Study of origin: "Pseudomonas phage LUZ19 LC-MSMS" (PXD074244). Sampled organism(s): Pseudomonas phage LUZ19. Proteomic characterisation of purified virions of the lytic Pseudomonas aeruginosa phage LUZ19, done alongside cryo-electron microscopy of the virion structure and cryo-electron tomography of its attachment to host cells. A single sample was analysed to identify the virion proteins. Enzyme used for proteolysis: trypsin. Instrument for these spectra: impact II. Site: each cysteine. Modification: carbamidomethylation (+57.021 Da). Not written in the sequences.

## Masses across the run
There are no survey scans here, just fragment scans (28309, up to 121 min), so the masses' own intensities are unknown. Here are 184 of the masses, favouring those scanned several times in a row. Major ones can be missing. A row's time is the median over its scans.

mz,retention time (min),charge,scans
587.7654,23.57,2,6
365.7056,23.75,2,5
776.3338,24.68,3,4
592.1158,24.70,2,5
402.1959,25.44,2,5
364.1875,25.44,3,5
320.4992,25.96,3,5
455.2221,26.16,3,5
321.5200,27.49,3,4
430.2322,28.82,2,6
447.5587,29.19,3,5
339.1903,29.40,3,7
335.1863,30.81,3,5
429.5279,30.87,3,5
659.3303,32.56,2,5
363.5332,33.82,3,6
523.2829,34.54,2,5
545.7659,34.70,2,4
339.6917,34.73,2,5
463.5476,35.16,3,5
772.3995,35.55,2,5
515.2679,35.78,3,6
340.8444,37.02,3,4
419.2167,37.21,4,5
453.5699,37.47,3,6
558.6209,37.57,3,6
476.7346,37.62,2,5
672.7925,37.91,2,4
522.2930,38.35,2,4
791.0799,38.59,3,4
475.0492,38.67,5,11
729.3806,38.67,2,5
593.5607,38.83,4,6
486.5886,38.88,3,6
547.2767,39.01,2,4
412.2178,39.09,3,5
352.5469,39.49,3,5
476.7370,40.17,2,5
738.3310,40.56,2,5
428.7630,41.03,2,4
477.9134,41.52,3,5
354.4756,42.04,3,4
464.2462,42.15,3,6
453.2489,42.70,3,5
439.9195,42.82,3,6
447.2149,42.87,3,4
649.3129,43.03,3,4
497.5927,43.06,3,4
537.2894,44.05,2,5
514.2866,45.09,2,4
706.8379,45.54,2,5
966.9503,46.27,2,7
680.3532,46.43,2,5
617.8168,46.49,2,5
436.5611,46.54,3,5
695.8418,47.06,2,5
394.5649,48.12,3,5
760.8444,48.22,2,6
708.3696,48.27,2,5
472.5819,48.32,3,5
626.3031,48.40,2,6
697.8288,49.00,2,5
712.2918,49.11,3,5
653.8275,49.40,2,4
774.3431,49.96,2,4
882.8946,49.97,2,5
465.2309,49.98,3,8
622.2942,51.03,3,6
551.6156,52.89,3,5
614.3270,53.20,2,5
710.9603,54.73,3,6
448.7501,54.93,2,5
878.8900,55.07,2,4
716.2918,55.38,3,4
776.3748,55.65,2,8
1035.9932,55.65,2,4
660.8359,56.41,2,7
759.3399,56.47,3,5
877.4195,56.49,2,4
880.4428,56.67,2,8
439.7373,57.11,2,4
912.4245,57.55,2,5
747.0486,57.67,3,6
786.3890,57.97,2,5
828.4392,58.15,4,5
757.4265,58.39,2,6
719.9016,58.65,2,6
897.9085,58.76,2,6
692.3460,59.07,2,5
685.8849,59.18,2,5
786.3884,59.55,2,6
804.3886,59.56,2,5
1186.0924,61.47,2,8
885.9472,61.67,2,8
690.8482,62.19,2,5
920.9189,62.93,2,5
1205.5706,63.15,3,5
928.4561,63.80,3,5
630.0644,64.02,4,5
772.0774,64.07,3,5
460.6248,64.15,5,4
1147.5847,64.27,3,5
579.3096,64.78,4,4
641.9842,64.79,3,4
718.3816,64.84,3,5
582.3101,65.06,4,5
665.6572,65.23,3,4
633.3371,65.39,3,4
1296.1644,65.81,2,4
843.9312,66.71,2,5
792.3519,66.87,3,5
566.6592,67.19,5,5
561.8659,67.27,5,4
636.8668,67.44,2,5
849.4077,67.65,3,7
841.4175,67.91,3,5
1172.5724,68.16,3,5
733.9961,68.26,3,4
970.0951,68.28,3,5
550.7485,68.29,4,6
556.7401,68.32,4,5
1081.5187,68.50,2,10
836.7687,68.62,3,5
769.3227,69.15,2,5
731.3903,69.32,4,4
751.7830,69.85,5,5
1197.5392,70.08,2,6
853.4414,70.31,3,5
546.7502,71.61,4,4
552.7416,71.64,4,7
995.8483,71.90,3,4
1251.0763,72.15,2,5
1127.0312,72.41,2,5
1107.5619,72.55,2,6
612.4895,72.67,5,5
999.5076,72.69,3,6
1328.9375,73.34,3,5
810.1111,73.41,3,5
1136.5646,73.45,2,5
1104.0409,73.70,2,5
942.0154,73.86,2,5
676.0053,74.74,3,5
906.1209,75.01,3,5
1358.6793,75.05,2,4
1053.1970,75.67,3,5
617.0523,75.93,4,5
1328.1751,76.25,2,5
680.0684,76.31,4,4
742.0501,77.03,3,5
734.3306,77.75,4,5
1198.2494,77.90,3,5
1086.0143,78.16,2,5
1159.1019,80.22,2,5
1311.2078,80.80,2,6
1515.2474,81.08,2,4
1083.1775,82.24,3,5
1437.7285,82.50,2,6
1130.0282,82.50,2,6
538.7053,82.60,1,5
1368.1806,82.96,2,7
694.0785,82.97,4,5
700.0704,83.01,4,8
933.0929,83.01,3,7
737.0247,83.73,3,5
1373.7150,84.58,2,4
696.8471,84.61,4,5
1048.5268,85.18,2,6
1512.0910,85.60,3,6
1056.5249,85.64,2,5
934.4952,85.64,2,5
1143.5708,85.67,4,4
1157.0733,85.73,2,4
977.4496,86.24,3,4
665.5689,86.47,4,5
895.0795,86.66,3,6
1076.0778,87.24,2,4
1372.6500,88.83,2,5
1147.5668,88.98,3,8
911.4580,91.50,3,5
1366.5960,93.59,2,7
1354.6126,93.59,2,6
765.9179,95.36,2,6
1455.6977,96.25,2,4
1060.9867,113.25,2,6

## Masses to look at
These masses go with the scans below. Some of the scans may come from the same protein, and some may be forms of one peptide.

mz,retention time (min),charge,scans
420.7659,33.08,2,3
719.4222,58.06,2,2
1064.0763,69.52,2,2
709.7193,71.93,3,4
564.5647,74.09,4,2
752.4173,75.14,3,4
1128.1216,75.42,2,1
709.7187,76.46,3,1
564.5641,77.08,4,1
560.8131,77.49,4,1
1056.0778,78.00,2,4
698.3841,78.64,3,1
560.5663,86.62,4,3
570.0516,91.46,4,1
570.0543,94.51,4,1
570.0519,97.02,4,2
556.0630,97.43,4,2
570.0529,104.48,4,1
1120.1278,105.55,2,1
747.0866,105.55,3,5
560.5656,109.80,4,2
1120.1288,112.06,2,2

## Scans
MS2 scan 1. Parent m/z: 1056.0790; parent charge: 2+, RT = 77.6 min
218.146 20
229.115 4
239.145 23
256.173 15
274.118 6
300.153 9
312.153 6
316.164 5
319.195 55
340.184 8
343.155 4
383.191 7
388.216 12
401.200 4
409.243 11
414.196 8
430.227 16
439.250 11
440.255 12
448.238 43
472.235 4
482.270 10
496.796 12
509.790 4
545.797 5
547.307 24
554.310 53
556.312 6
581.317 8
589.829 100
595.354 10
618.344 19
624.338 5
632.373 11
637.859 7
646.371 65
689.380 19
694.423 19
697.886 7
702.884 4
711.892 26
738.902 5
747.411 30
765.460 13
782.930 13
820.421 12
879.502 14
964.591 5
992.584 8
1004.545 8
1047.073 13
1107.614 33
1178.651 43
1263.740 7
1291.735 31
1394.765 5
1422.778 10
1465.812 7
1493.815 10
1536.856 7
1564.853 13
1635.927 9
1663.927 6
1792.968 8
Peaks accounted for:
- 218.15: y2
- 256.17: b2
- 300.15: int LDA
- 319.20: y3
- 340.18: int PEL
- 401.20: int AVET
- 414.20: int ANLD
- 430.23: y4-H2O
- 448.24: y4
- 482.27: b4
- 545.80: b10-NH3++
- 547.31: y5
- 554.31: b10++
- 581.32: b11-NH3++
- 589.83: b11++
- 595.35: b5
- 618.34: y6
- 624.34: int PELVAN
- 637.86: b12-NH3++
- 646.37: b12++
- 689.38: y7
- 694.42: b6
- 702.88: b13-H2O++
- 711.89: b13++
- 738.90: b14-NH3++
- 747.41: b14++
- 765.46: b7
- 782.93: b15++
- 820.42: y8
- 879.50: b8
- 964.59: a9
- 992.58: b9
- 1004.55: y10
- 1047.07: p-H2O++
- 1107.61: b10
- 1178.65: b11
- 1263.74: a12
- 1291.74: b12
- 1422.78: b13
- 1465.81: a14
- 1493.82: b14
- 1536.86: a15
- 1564.85: b15
- 1635.93: a16
- 1663.93: b16
- 1792.97: b17
Candidate: VRPELVANLDALMAAVETAK
Estimated confidence: 99%

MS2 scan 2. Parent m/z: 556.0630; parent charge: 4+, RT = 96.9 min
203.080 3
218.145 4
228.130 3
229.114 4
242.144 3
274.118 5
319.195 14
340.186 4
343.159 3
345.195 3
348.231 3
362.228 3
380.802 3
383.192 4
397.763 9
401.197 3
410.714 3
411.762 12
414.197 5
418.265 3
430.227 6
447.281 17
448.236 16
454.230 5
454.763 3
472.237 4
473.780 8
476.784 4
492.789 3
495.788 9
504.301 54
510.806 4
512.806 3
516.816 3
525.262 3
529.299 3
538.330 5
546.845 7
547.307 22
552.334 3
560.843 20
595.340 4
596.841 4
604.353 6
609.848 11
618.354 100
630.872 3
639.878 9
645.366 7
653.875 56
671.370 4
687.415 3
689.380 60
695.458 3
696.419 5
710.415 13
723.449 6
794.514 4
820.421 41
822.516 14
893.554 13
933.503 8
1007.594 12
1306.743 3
Against scan 1, this peptide measures about 110.08 Da heavier. The peaks in common include scan 1's y3, y4, y5, y7 and y8.
Peaks accounted for:
- 319.20: y3
- 340.19: int PEL
- 345.20: y7++
- 362.23: b6++
- 410.71: y8++
- 411.76: b7++
- 430.23: y4-H2O
- 447.28: b8++
- 448.24: y4
- 495.79: b9-NH3++
- 504.30: b9++
- 529.30: y5-H2O
- 547.31: y5
- 552.33: b10-NH3++
- 560.84: b10++
- 671.37: y7-H2O
- 689.38: y7
- 695.46: a6
- 723.45: b6
- 820.42: y8
- 822.52: b7
- 893.55: b8
- 933.50: y9
- 1007.59: b9
Candidate: KVRPELVANLD(-h2o)ALMAAVETAK
Estimated confidence: 55%

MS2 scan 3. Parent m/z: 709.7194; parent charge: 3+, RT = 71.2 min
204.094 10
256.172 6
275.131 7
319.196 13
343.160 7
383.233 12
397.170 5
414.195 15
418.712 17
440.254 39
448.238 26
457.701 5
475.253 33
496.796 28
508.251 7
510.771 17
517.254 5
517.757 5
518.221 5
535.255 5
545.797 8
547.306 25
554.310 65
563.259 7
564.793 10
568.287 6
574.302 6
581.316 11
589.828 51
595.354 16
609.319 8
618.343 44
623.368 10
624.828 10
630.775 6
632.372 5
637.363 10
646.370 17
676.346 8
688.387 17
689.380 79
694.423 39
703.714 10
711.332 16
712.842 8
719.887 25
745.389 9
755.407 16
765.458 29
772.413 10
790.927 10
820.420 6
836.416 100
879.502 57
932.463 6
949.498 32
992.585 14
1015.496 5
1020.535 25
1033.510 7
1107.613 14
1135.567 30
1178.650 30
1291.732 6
Compared with scan 1, this peptide measures about 15.99 Da heavier. Recurring here: that scan's b11++, b12, b12++, y3, y4, y5, y6 and y7. Moved by the same mass, divided by the ion's charge: that scan's b13++ to 719.89, b14++ to 755.41, b15++ to 790.93, y8 to 836.42, y10 to 1020.54.
Peaks accounted for:
- 319.20: y3
- 343.16: int NLD
- 383.23: b7++
- 414.20: int ANLD
- 418.71: y8++
- 440.25: b8++
- 448.24: y4
- 475.25: y9++
- 496.80: b9++
- 510.77: y10++
- 545.80: b10-NH3++
- 547.31: y5
- 554.31: b10++
- 568.29: y11++
- 581.32: b11-NH3++
- 589.83: b11++
- 595.35: b5
- 618.34: y6
- 624.83: y12++
- 637.36: b12-H2O++
- 646.37: b12++
- 688.39: p-CH4SO+++
- 689.38: y7
- 694.42: b6
- 703.71: p-H2O+++
- 719.89: b13++
- 755.41: b14++
- 765.46: b7
- 772.41: y8-CH4SO
- 790.93: b15++
- 836.42: y8
- 879.50: b8
- 949.50: y9
- 992.59: b9
- 1020.54: y10
- 1107.61: b10
- 1135.57: y11
- 1178.65: b11
- 1291.73: b12
Candidate: VRPELVANLDALM(ox)AAVETAK
Estimated confidence: 99%

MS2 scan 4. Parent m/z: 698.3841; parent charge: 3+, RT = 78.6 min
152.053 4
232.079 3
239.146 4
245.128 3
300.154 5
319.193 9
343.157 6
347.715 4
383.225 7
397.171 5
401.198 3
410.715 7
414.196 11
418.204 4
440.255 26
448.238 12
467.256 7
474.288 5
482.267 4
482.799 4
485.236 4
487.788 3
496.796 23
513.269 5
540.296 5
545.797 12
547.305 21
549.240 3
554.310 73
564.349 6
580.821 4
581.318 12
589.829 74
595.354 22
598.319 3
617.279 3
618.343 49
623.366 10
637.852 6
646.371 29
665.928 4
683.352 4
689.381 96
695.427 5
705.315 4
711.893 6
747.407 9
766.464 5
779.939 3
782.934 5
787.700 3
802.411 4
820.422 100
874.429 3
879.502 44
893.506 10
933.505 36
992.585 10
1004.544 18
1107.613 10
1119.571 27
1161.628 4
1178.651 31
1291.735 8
Peaks accounted for:
- 300.15: int AVE
- 319.19: y3
- 347.72: b6++
- 410.72: y8++
- 440.26: b8++
- 448.24: y4
- 467.26: y9++
- 482.27: b4
- 487.79: b9-H2O++
- 496.80: b9++
- 547.31: y5
- 580.82: b11++
- 595.35: b5
- 618.34: y6
- 689.38: y7
- 802.41: y8-H2O
- 820.42: y8
- 879.50: b8
- 933.51: y9
- 992.59: b9
- 1004.54: y10
Candidate: VRPELVANLD(-h2o)ALMAAVETAK
Estimated confidence: 50%

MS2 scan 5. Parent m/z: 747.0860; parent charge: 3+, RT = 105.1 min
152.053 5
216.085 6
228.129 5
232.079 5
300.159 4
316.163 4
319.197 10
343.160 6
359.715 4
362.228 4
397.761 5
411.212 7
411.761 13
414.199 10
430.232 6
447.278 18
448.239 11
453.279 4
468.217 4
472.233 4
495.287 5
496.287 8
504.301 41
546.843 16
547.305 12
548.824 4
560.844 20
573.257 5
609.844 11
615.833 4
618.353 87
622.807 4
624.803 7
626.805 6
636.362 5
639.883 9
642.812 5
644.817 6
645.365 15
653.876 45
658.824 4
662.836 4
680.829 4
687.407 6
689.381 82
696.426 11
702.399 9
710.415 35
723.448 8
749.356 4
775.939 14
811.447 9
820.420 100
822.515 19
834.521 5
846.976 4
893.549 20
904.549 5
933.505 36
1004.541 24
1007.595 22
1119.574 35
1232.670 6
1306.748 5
Relative to scan 1, this peptide measures about 128.09 Da heavier. Recurring here: that scan's y3, y4, y5, y7, y8 and y10. Moved by the same mass: scan 1's b5 to 723.45 (b6 here), b6 to 822.52 (b7 here), b7 to 893.55 (b8 here), b8 to 1007.60 (b9 here), b11 to 1306.75 (b12 here).
Peaks accounted for:
- 319.20: y3
- 343.16: int NLD
- 362.23: b6++
- 411.76: b7++
- 414.20: int ANLD
- 430.23: y4-H2O
- 447.28: b8++
- 448.24: y4
- 496.29: int RPEL
- 504.30: b9++
- 547.31: y5
- 560.84: b10++
- 609.84: b11-NH3++
- 645.37: b12-NH3++
- 653.88: b12++
- 689.38: y7
- 710.42: b13++
- 723.45: b6
- 775.94: b14++
- 811.45: b15++
- 820.42: y8
- 822.52: b7
- 846.98: b16++
- 893.55: b8
- 933.51: y9
- 1004.54: y10
- 1007.60: b9
- 1119.57: y11
- 1306.75: b12
Candidate: KVRPELVANLDALMAAVETAK
Estimated confidence: 99%

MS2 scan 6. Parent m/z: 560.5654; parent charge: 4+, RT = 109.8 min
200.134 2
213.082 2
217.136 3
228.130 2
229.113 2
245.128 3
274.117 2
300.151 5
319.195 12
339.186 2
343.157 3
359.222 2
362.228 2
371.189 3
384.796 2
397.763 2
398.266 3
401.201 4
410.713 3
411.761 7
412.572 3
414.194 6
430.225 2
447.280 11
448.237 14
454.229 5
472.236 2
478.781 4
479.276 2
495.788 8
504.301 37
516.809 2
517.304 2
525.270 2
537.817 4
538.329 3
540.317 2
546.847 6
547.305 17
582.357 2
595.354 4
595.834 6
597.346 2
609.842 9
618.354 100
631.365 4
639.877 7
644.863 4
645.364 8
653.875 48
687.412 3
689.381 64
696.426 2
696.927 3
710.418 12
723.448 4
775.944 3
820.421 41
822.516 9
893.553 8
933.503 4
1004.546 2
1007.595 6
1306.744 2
The same neutral mass as scan 5, in a different charge state, but 5 min later. The peaks in common include that scan's b13++, y3, y4, y5, y7, y8, y9 and y10.
Peaks accounted for:
- 300.15: int LDA
- 319.20: y3
- 343.16: int NLD
- 362.23: b6++
- 371.19: int AAVE
- 401.20: int AVET
- 410.71: y8++
- 411.76: b7++
- 412.57: b11+++
- 414.19: int ANLD
- 430.23: y4-H2O
- 447.28: b8++
- 448.24: y4
- 495.79: b9-NH3++
- 504.30: b9++
- 547.31: y5
- 609.84: b11-NH3++
- 644.86: b12-H2O++
- 645.36: b12-NH3++
- 653.88: b12++
- 689.38: y7
- 710.42: b13++
- 723.45: b6
- 820.42: y8
- 822.52: b7
- 893.55: b8
- 933.50: y9
- 1004.55: y10
- 1007.60: b9
- 1306.74: b12
Candidate: KVRPELVANLDALMAAVETAK
Estimated confidence: 99%

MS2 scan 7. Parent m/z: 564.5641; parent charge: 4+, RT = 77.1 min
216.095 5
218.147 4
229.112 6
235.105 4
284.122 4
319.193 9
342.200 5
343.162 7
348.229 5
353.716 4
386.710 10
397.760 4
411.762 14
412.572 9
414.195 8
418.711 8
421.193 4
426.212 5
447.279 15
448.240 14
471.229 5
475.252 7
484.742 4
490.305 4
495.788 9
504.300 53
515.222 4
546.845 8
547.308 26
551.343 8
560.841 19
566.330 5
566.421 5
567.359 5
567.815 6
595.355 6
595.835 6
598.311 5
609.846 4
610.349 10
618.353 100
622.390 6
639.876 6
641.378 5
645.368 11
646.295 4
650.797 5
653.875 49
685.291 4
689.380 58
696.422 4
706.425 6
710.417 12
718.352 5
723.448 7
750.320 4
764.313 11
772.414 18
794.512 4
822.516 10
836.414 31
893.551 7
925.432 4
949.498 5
Relative to scan 5, this peptide measures about 15.99 Da heavier. Shared peaks include scan 5's b9++, b10++, b12++, b13++, y3, y4, y5 and y7. Moved by the same mass: that scan's y8 to 836.41, y9 to 949.50.
Peaks accounted for:
- 218.15: y2
- 319.19: y3
- 342.20: int ELV
- 343.16: int NLD
- 353.72: b6-NH3++
- 386.71: y8-CH4SO++
- 411.76: b7++
- 412.57: b11+++
- 414.20: int ANLD
- 418.71: y8++
- 447.28: b8++
- 448.24: y4
- 475.25: y9++
- 495.79: b9-NH3++
- 504.30: b9++
- 547.31: y5
- 560.84: b10++
- 609.85: b11-NH3++
- 645.37: b12-NH3++
- 653.88: b12++
- 689.38: y7
- 706.43: b6-NH3
- 710.42: b13++
- 723.45: b6
- 772.41: y8-CH4SO
- 822.52: b7
- 836.41: y8
- 893.55: b8
- 949.50: y9
Candidate: KVRPELVANLDALM(ox)AAVETAK
Estimated confidence: 99%

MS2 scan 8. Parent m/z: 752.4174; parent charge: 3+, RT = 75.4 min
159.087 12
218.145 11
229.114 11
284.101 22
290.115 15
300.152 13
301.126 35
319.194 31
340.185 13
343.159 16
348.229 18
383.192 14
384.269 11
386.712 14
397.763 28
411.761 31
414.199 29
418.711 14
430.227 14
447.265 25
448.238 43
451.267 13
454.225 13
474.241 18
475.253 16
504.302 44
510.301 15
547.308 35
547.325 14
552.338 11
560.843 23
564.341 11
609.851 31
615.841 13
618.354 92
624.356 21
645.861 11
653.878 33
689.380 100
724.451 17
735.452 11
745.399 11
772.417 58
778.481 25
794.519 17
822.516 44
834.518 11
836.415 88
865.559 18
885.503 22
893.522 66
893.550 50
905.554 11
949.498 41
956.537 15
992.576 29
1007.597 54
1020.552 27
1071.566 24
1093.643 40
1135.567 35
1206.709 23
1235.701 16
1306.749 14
The same neutral mass as scan 7, in a different charge state, but 2 min earlier. Shared peaks include that scan's y3, y4, y5, y7, y8, y8++, y9 and y9++.
Peaks accounted for:
- 290.12: int M(ox)AA
- 300.15: int LDA
- 319.19: y3
- 340.19: int PEL
- 343.16: int NLD
- 384.27: b3
- 386.71: y8-CH4SO++
- 411.76: b7++
- 414.20: int ANLD
- 418.71: y8++
- 430.23: y4-H2O
- 448.24: y4
- 475.25: y9++
- 504.30: b9++
- 547.31: y5
- 560.84: b10++
- 653.88: b12++
- 689.38: y7
- 772.42: y8-CH4SO
- 794.52: a7
- 822.52: b7
- 836.42: y8
- 865.56: a8
- 885.50: y9-CH4SO
- 893.55: b8
- 949.50: y9
- 956.54: y10-CH4SO
- 1007.60: b9
- 1071.57: y11-CH4SO
- 1135.57: y11
- 1235.70: b11
- 1306.75: b12
Candidate: KVRPELVANLDALM(ox)AAVETAK
Estimated confidence: 99%

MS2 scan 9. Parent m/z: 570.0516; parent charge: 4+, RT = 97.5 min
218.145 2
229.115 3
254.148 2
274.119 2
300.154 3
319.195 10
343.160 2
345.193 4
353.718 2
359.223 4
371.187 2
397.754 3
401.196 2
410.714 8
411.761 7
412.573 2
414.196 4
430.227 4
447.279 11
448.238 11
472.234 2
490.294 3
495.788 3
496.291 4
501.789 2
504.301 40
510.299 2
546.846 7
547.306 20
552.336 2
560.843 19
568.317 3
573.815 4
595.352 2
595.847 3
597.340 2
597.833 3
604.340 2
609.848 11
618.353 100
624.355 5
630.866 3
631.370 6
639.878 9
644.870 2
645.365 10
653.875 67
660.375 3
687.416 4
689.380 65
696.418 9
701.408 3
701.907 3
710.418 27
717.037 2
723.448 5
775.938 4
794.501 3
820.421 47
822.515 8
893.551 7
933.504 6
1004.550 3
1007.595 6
Against scan 5, the neutral mass is about 37.94 Da heavier. Recurring here: that scan's b9++, b10++, y3, y4, y5, y7, y8 and y9.
Peaks accounted for:
- 274.12: int MAA
- 300.15: int AVE
- 319.20: y3
- 345.19: y7++
- 353.72: b6-NH3++
- 410.71: y8++
- 411.76: b7++
- 430.23: y4-H2O
- 447.28: b8++
- 448.24: y4
- 495.79: b9-NH3++
- 504.30: b9++
- 547.31: y5
- 560.84: b10++
- 689.38: y7
- 717.04: y20+++
- 723.45: b6
- 820.42: y8
- 822.52: b7
- 893.55: b8
- 933.50: y9
- 1007.60: b9
Candidate: KVRPELVANLDALMAAVETAK + a calcium ion in place of two protons (+37.947 Da) (site open)
Estimated confidence: 90%

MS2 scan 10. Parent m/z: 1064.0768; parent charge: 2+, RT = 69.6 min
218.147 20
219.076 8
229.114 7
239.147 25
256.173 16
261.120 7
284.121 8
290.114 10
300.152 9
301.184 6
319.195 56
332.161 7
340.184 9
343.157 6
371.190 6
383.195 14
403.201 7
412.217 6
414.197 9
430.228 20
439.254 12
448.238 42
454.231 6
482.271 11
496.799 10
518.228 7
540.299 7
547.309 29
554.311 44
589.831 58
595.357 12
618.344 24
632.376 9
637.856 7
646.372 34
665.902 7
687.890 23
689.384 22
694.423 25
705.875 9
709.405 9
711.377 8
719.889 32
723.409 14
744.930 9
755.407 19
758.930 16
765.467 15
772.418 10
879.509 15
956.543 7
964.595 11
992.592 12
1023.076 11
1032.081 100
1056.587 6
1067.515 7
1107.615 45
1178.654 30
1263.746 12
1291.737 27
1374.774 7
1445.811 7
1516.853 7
The same neutral mass as scan 3, at another charge, but 2 min earlier. Shared peaks include that scan's b12++, b13++, b14++, y3, y4, y5, y6 and y7.
Peaks accounted for:
- 218.15: y2
- 239.15: b2-NH3
- 256.17: b2
- 290.11: int M(ox)AA
- 301.18: y3-H2O
- 319.20: y3
- 332.16: int ALM(ox)
- 340.18: int PEL
- 371.19: int AAVE
- 403.20: int ALM(ox)A
- 414.20: int ANLD
- 430.23: y4-H2O
- 439.25: int PELV
- 448.24: y4
- 482.27: b4
- 547.31: y5
- 554.31: b10++
- 589.83: b11++
- 595.36: b5
- 618.34: y6
- 637.86: b12-NH3++
- 646.37: b12++
- 689.38: y7
- 694.42: b6
- 711.38: b13-NH3++
- 719.89: b13++
- 755.41: b14++
- 765.47: b7
- 772.42: y8-CH4SO
- 879.51: b8
- 956.54: y10-CH4SO
- 964.60: a9
- 992.59: b9
- 1032.08: p-CH4SO++
- 1107.62: b10
- 1178.65: b11
- 1263.75: a12
- 1291.74: b12
- 1374.77: b13-CH4SO
- 1445.81: b14-CH4SO
- 1516.85: b15-CH4SO
Candidate: VRPELVANLDALM(ox)AAVETAK
Estimated confidence: 99%

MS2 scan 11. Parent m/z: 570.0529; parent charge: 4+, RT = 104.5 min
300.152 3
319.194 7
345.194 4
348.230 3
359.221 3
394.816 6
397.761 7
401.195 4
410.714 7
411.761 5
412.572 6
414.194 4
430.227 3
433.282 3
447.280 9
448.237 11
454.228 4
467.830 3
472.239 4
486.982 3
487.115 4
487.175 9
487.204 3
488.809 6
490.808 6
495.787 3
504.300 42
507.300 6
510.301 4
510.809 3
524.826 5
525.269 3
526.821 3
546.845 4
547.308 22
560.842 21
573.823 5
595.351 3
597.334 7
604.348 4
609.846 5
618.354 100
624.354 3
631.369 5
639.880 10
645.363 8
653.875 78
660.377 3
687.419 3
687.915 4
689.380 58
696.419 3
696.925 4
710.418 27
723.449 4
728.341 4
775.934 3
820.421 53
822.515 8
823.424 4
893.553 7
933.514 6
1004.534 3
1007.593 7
Against scan 5, the neutral mass is about 37.95 Da heavier. Recurring here: scan 5's b9++, b10++, y3, y4, y5, y7, y8 and y10.
Peaks accounted for:
- 300.15: int AVE
- 319.19: y3
- 345.19: y7++
- 410.71: y8++
- 411.76: b7++
- 430.23: y4-H2O
- 447.28: b8++
- 448.24: y4
- 495.79: b9-NH3++
- 504.30: b9++
- 547.31: y5
- 560.84: b10++
- 689.38: y7
- 723.45: b6
- 728.34: y14++
- 820.42: y8
- 822.52: b7
- 893.55: b8
- 1004.53: y10
- 1007.59: b9
Candidate: KVRPELVANLDALMAAVETAK plus a potassium ion in place of a proton (+37.956 Da), site not determined
Estimated confidence: 90%

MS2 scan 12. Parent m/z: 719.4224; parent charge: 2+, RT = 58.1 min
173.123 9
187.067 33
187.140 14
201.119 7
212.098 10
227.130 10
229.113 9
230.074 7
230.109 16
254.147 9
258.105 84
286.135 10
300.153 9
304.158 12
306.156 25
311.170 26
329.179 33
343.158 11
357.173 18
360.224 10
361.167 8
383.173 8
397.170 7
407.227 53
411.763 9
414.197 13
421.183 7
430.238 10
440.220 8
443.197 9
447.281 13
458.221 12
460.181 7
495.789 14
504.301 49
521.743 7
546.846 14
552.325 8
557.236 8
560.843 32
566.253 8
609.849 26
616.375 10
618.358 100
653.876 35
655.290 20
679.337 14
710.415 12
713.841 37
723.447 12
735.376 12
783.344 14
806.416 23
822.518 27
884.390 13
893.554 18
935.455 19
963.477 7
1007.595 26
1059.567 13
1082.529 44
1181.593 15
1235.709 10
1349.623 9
Compared with scan 6, the neutral mass is about 801.40 Da lighter. Shared peaks include that scan's b6, b7, b7++, b8, b8++, b9, b9++ and b12++.
Peaks accounted for:
- 300.15: y3-H2O
- 343.16: int NLD
- 411.76: b7++
- 414.20: int ANLD
- 447.28: b8++
- 495.79: b9-NH3++
- 504.30: b9++
- 552.33: b10-NH3++
- 560.84: b10++
- 609.85: b11-NH3++
- 618.36: b11++
- 653.88: b12++
- 710.42: p-H2O++
- 723.45: b6
- 822.52: b7
- 893.55: b8
- 1007.60: b9
- 1235.71: b11
Candidate: KVRPELVANLDAL
Estimated confidence: 99%

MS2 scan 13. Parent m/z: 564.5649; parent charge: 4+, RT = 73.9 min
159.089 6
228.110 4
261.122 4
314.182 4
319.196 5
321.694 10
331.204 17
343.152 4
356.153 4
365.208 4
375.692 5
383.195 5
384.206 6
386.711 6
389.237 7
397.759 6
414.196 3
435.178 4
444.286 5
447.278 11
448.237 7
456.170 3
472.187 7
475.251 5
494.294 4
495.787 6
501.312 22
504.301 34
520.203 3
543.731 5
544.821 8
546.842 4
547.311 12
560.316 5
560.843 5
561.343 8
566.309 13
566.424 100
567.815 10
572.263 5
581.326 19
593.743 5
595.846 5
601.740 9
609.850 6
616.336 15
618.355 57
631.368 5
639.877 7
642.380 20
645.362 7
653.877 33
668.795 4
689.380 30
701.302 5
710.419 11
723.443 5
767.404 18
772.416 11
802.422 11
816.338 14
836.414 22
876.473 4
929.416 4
The same neutral mass as scan 8, in a different charge state, but 2 min earlier. Shared peaks include that scan's b10++, b12++, y3, y4, y5, y7, y8 and y9++.
Peaks accounted for:
- 319.20: y3
- 414.20: int ANLD
- 447.28: b8++
- 448.24: y4
- 475.25: y9++
- 495.79: b9-NH3++
- 504.30: b9++
- 547.31: y5
- 560.32: p-NH3++++
- 560.84: b10++
- 609.85: b11-NH3++
- 618.36: y6
- 645.36: b12-NH3++
- 653.88: b12++
- 689.38: y7
- 710.42: b13++
- 723.44: b6
- 772.42: y8-CH4SO
- 836.41: y8
Candidate: KVRPELVANLDALM(ox)AAVETAK
Estimated confidence: 99%

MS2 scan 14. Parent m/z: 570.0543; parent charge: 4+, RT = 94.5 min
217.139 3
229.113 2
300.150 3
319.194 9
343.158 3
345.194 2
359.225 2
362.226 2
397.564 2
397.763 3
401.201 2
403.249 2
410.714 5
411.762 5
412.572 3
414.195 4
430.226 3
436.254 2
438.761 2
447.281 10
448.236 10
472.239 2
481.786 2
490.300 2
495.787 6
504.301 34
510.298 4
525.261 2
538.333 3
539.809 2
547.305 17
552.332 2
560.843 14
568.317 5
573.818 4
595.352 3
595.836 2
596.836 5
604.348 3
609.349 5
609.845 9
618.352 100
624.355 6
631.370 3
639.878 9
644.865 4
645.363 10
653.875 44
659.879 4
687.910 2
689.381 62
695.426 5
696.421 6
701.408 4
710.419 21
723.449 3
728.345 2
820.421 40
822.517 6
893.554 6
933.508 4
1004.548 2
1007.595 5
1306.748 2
Peaks accounted for: none
Candidate: no reliable match

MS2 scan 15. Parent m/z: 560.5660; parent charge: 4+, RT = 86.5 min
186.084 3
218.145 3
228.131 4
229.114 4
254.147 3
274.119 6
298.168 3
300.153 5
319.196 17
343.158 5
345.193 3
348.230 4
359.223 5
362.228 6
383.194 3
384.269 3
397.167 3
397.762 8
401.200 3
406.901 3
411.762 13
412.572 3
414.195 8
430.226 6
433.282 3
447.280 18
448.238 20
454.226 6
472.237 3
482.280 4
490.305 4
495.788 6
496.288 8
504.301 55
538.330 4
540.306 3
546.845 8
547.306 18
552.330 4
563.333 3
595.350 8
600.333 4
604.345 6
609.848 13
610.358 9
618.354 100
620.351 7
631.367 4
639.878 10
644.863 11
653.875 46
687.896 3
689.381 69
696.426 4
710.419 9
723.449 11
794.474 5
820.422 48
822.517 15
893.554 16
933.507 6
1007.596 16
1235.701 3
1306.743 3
The same neutral mass as scan 5, at another charge, but 19 min earlier. Recurring here: that scan's b12++, b13++, y3, y4, y5, y7, y8 and y9.
Peaks accounted for:
- 274.12: int MAA
- 300.15: int LDA
- 319.20: y3
- 343.16: int NLD
- 345.19: y7++
- 362.23: b6++
- 384.27: b3
- 401.20: int AVET
- 411.76: b7++
- 412.57: b11+++
- 414.20: int ANLD
- 430.23: y4-H2O
- 447.28: b8++
- 448.24: y4
- 495.79: b9-NH3++
- 496.29: int RPEL
- 504.30: b9++
- 547.31: y5
- 552.33: b10-NH3++
- 600.33: y6-H2O
- 609.85: b11-NH3++
- 644.86: b12-H2O++
- 653.88: b12++
- 689.38: y7
- 710.42: b13++
- 723.45: b6
- 820.42: y8
- 822.52: b7
- 893.55: b8
- 933.51: y9
- 1007.60: b9
- 1235.70: b11
- 1306.74: b12
Candidate: KVRPELVANLDALMAAVETAK
Estimated confidence: 99%

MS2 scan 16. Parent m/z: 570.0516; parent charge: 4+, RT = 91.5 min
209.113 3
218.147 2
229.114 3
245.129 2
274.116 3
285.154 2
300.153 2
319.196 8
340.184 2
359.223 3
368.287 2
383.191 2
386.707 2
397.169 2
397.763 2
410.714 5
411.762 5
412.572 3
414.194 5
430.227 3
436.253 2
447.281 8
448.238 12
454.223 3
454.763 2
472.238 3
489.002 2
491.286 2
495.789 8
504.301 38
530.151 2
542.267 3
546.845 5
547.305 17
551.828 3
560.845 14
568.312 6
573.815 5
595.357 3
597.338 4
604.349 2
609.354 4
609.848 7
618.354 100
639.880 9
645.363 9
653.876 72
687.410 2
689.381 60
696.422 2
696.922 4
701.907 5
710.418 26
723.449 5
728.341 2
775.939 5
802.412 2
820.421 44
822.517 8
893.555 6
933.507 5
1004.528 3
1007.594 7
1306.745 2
Peaks accounted for: none
Candidate: no reliable match

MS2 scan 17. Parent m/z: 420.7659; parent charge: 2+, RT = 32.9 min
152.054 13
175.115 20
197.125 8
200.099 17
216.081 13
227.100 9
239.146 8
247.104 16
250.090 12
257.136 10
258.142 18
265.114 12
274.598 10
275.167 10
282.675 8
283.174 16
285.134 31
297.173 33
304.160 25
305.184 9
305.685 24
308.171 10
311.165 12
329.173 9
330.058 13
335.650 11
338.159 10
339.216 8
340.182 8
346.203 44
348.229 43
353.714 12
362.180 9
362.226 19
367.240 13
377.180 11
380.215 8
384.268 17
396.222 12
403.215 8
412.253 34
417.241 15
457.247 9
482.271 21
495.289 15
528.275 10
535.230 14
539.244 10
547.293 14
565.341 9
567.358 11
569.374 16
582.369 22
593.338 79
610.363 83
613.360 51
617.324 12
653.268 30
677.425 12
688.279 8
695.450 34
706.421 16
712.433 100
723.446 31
Relative to scan 15, the neutral mass is about 1398.72 Da lighter. The peaks in common include that scan's b3, b6 and b6++.
Peaks accounted for:
- 227.10: int PE
- 297.17: b5-NH3++
- 305.69: b5++
- 340.18: int PEL
- 353.71: b6-NH3++
- 362.23: b6++
- 367.24: b3-NH3
- 384.27: b3
- 412.25: p-NH3++
- 482.27: int VRPE
- 582.37: a5
- 593.34: b5-NH3
- 610.36: b5
- 613.36: y5
- 695.45: a6
- 706.42: b6-NH3
- 712.43: y6
- 723.45: b6
Candidate: KVRPELV
Estimated confidence: 98%

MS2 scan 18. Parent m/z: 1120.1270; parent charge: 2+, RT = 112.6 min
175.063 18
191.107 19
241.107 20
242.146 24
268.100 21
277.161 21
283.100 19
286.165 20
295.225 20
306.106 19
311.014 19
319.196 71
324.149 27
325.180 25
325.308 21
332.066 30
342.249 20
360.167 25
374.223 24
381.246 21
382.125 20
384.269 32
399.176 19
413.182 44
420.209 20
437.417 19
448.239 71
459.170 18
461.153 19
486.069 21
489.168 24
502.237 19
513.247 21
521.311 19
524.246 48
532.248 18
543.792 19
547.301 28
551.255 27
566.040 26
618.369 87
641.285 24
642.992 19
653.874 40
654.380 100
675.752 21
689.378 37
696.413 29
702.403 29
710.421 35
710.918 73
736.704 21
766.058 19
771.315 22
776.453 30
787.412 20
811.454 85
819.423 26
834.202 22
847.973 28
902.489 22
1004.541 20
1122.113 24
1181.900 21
The same neutral mass as scan 5, in a different charge state, but 7 min later. Recurring here: that scan's b12++, b13++, b15++, y3, y4, y5, y7 and y10.
Peaks accounted for:
- 319.20: y3
- 384.27: b3
- 448.24: y4
- 547.30: y5
- 653.87: b12++
- 689.38: y7
- 710.42: b13++
- 811.45: b15++
- 1004.54: y10
Candidate: KVRPELVANLDALMAAVETAK
Estimated confidence: 90%

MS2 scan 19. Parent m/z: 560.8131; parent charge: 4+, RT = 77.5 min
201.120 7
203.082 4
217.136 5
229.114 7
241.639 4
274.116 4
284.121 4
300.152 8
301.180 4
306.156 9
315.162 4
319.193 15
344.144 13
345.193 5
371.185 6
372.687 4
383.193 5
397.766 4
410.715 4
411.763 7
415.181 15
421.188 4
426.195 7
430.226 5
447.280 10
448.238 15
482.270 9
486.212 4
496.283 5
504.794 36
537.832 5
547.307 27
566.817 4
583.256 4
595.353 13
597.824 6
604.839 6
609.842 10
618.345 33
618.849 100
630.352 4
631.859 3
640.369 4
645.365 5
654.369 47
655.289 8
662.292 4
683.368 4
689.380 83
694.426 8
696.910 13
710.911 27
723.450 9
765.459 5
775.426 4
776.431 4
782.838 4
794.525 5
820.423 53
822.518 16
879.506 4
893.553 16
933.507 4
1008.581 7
Compared with scan 18, this peptide measures about 0.98 Da heavier. Recurring here: scan 18's y3, y4, y5 and y7. Shifted by that mass, divided by the ion's charge: scan 18's b12++ to 654.37, b13++ to 710.91.
Peaks accounted for:
- 201.12: y2-NH3
- 319.19: y3
- 344.14: int N(deam)LD
- 345.19: y7++
- 410.72: y8++
- 411.76: b7++
- 415.18: int AN(deam)LD
- 430.23: y4-H2O
- 447.28: b8++
- 448.24: y4
- 482.27: int VRPE
- 496.28: b9-NH3++
- 504.79: b9++
- 547.31: y5
- 609.84: b11-H2O++
- 618.35: y6
- 618.85: b11++
- 645.37: b12-H2O++
- 654.37: b12++
- 689.38: y7
- 710.91: b13++
- 723.45: b6
- 776.43: b14++
- 794.53: a7
- 820.42: y8
- 822.52: b7
- 893.55: b8
- 933.51: y9
- 1008.58: b9
Candidate: KVRPELVAN(deam)LDALMAAVETAK
Estimated confidence: 99%

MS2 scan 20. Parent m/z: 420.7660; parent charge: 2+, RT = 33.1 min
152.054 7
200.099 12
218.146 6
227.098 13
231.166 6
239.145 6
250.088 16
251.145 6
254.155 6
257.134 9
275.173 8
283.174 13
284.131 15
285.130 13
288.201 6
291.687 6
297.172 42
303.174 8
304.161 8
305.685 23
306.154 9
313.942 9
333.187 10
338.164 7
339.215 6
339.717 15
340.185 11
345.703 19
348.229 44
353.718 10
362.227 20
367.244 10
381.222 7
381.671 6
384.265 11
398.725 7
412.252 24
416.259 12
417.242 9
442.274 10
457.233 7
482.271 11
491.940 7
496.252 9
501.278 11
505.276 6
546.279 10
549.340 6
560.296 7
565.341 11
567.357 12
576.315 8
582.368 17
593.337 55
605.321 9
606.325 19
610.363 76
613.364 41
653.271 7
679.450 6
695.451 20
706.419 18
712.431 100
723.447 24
Same precursor as scan 17 and at about the same time. The peaks in common include that scan's b5, b5++, b6, b6++, y5 and y6.
Peaks accounted for:
- 231.17: y2
- 297.17: b5-NH3++
- 305.69: b5++
- 340.19: int PEL
- 353.72: b6-NH3++
- 362.23: b6++
- 367.24: b3-NH3
- 412.25: p-NH3++
- 482.27: int VRPE
- 582.37: a5
- 593.34: b5-NH3
- 610.36: b5
- 613.36: y5
- 695.45: a6
- 706.42: b6-NH3
- 712.43: y6
- 723.45: b6
Candidate: KVRPELV
Estimated confidence: 98%

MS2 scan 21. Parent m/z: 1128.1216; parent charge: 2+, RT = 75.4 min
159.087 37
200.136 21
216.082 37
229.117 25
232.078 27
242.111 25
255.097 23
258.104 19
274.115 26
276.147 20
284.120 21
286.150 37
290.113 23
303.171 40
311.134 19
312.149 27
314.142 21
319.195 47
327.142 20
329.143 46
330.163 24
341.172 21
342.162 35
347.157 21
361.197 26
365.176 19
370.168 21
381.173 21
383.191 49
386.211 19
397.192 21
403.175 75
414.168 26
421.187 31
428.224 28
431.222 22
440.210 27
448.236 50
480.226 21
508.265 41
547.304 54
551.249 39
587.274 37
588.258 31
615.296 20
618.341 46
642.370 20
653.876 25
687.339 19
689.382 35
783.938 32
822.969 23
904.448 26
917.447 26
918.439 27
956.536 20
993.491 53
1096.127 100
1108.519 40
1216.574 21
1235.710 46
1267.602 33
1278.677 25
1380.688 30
Same neutral mass as scan 7, in a different charge state, but 2 min earlier. The peaks in common include scan 7's b12++, y3, y4, y5 and y7.
Peaks accounted for:
- 319.20: y3
- 431.22: y4-NH3
- 448.24: y4
- 547.30: y5
- 618.34: y6
- 653.88: b12++
- 689.38: y7
- 783.94: b14++
- 956.54: y10-CH4SO
- 1096.13: p-CH4SO++
- 1235.71: b11
Candidate: KVRPELVANLDALM(ox)AAVETAK
Estimated confidence: 90%

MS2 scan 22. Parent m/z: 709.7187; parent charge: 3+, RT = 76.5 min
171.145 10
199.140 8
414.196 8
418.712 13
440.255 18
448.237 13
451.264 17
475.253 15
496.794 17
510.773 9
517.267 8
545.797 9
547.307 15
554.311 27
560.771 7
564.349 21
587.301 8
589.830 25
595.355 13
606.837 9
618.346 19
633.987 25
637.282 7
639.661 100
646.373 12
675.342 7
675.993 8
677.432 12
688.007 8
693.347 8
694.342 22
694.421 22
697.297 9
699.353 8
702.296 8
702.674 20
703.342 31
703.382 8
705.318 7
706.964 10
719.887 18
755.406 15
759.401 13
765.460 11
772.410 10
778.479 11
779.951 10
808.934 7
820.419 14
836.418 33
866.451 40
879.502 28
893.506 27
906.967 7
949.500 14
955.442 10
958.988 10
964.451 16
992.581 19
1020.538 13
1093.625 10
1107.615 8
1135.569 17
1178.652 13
Same precursor as scan 3, but 5 min later. The peaks in common include scan 3's y6, y8, y8++, y9, y9++, y10, y10++ and y11.
Peaks accounted for:
- 414.20: int ANLD
- 418.71: y8++
- 440.26: b8++
- 448.24: y4
- 475.25: y9++
- 496.79: b9++
- 510.77: y10++
- 545.80: b10-NH3++
- 547.31: y5
- 554.31: b10++
- 589.83: b11++
- 595.36: b5
- 618.35: y6
- 646.37: b12++
- 694.42: b6
- 719.89: b13++
- 755.41: b14++
- 765.46: b7
- 836.42: y8
- 879.50: b8
- 949.50: y9
- 992.58: b9
- 1020.54: y10
- 1107.62: b10
- 1135.57: y11
- 1178.65: b11
Candidate: VRPELVANLDALM(ox)AAVETAK
Estimated confidence: 99%

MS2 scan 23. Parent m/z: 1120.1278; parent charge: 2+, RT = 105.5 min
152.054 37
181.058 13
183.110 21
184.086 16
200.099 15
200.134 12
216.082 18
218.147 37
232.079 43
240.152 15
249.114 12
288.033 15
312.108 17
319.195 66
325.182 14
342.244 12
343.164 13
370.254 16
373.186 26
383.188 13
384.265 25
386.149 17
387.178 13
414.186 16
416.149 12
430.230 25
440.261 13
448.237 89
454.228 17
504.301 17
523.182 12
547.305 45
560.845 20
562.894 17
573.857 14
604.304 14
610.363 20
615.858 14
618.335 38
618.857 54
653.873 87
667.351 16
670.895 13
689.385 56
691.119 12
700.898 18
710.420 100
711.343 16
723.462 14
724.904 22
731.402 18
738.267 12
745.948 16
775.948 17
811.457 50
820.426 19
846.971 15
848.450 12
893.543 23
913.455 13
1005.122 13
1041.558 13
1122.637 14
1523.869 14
Same precursor as scan 18, but 7 min earlier. Shared peaks include that scan's b3, b12++, b13++, b15++, y3, y4, y5 and y7.
Peaks accounted for:
- 218.15: y2
- 319.20: y3
- 373.19: int MAAV
- 384.27: b3
- 430.23: y4-H2O
- 448.24: y4
- 547.31: y5
- 560.85: b10++
- 610.36: b5
- 618.34: y6
- 653.87: b12++
- 689.39: y7
- 710.42: b13++
- 723.46: b6
- 775.95: b14++
- 811.46: b15++
- 820.43: y8
- 846.97: b16++
- 893.54: b8
Candidate: KVRPELVANLDALMAAVETAK
Estimated confidence: 99%

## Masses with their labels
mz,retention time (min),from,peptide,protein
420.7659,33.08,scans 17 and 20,KVRPELV,gp48
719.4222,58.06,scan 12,KVRPELVANLDAL,gp48
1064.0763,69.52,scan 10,VRPELVANLDALM(ox)AAVETAK,gp48
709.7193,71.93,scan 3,VRPELVANLDALM(ox)AAVETAK,gp48
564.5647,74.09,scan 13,KVRPELVANLDALM(ox)AAVETAK,gp48
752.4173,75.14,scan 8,KVRPELVANLDALM(ox)AAVETAK,gp48
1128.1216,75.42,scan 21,KVRPELVANLDALM(ox)AAVETAK,gp48
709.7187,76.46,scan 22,VRPELVANLDALM(ox)AAVETAK,gp48
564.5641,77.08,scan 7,KVRPELVANLDALM(ox)AAVETAK,gp48
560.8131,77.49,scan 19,KVRPELVAN(deam)LDALMAAVETAK,gp48
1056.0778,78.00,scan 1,VRPELVANLDALMAAVETAK,gp48
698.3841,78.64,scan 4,VRPELVANLD(-h2o)ALMAAVETAK (only a guess),"gp48, if the peptide is right"
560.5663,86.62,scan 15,KVRPELVANLDALMAAVETAK,gp48
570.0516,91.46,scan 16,unknown,-
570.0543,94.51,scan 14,unknown,-
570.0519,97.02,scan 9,KVRPELVANLDALMAAVETAK with a calcium ion in place of two protons (+37.947 Da) (unlocalised),gp48
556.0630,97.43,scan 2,KVRPELVANLD(-h2o)ALMAAVETAK (uncertain),"gp48, if the peptide is right"
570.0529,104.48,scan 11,KVRPELVANLDALMAAVETAK with a potassium ion in place of a proton (+37.956 Da) (unlocalised),gp48
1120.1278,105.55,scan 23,KVRPELVANLDALMAAVETAK,gp48
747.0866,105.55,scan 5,KVRPELVANLDALMAAVETAK,gp48
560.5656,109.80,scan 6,KVRPELVANLDALMAAVETAK,gp48
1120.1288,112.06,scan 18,KVRPELVANLDALMAAVETAK,gp48

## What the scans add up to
- Scans 1, 3, 5, 6, 7, 8, 9, 10, 11, 12, 13, 15, 17, 18, 19, 20, 21, 22 and 23: 4 peptides of Phage particle protein (gp48, A9J7E5). These scans cover residues 56-76 of its 81 residues. Scans 2 and 4 may belong here too.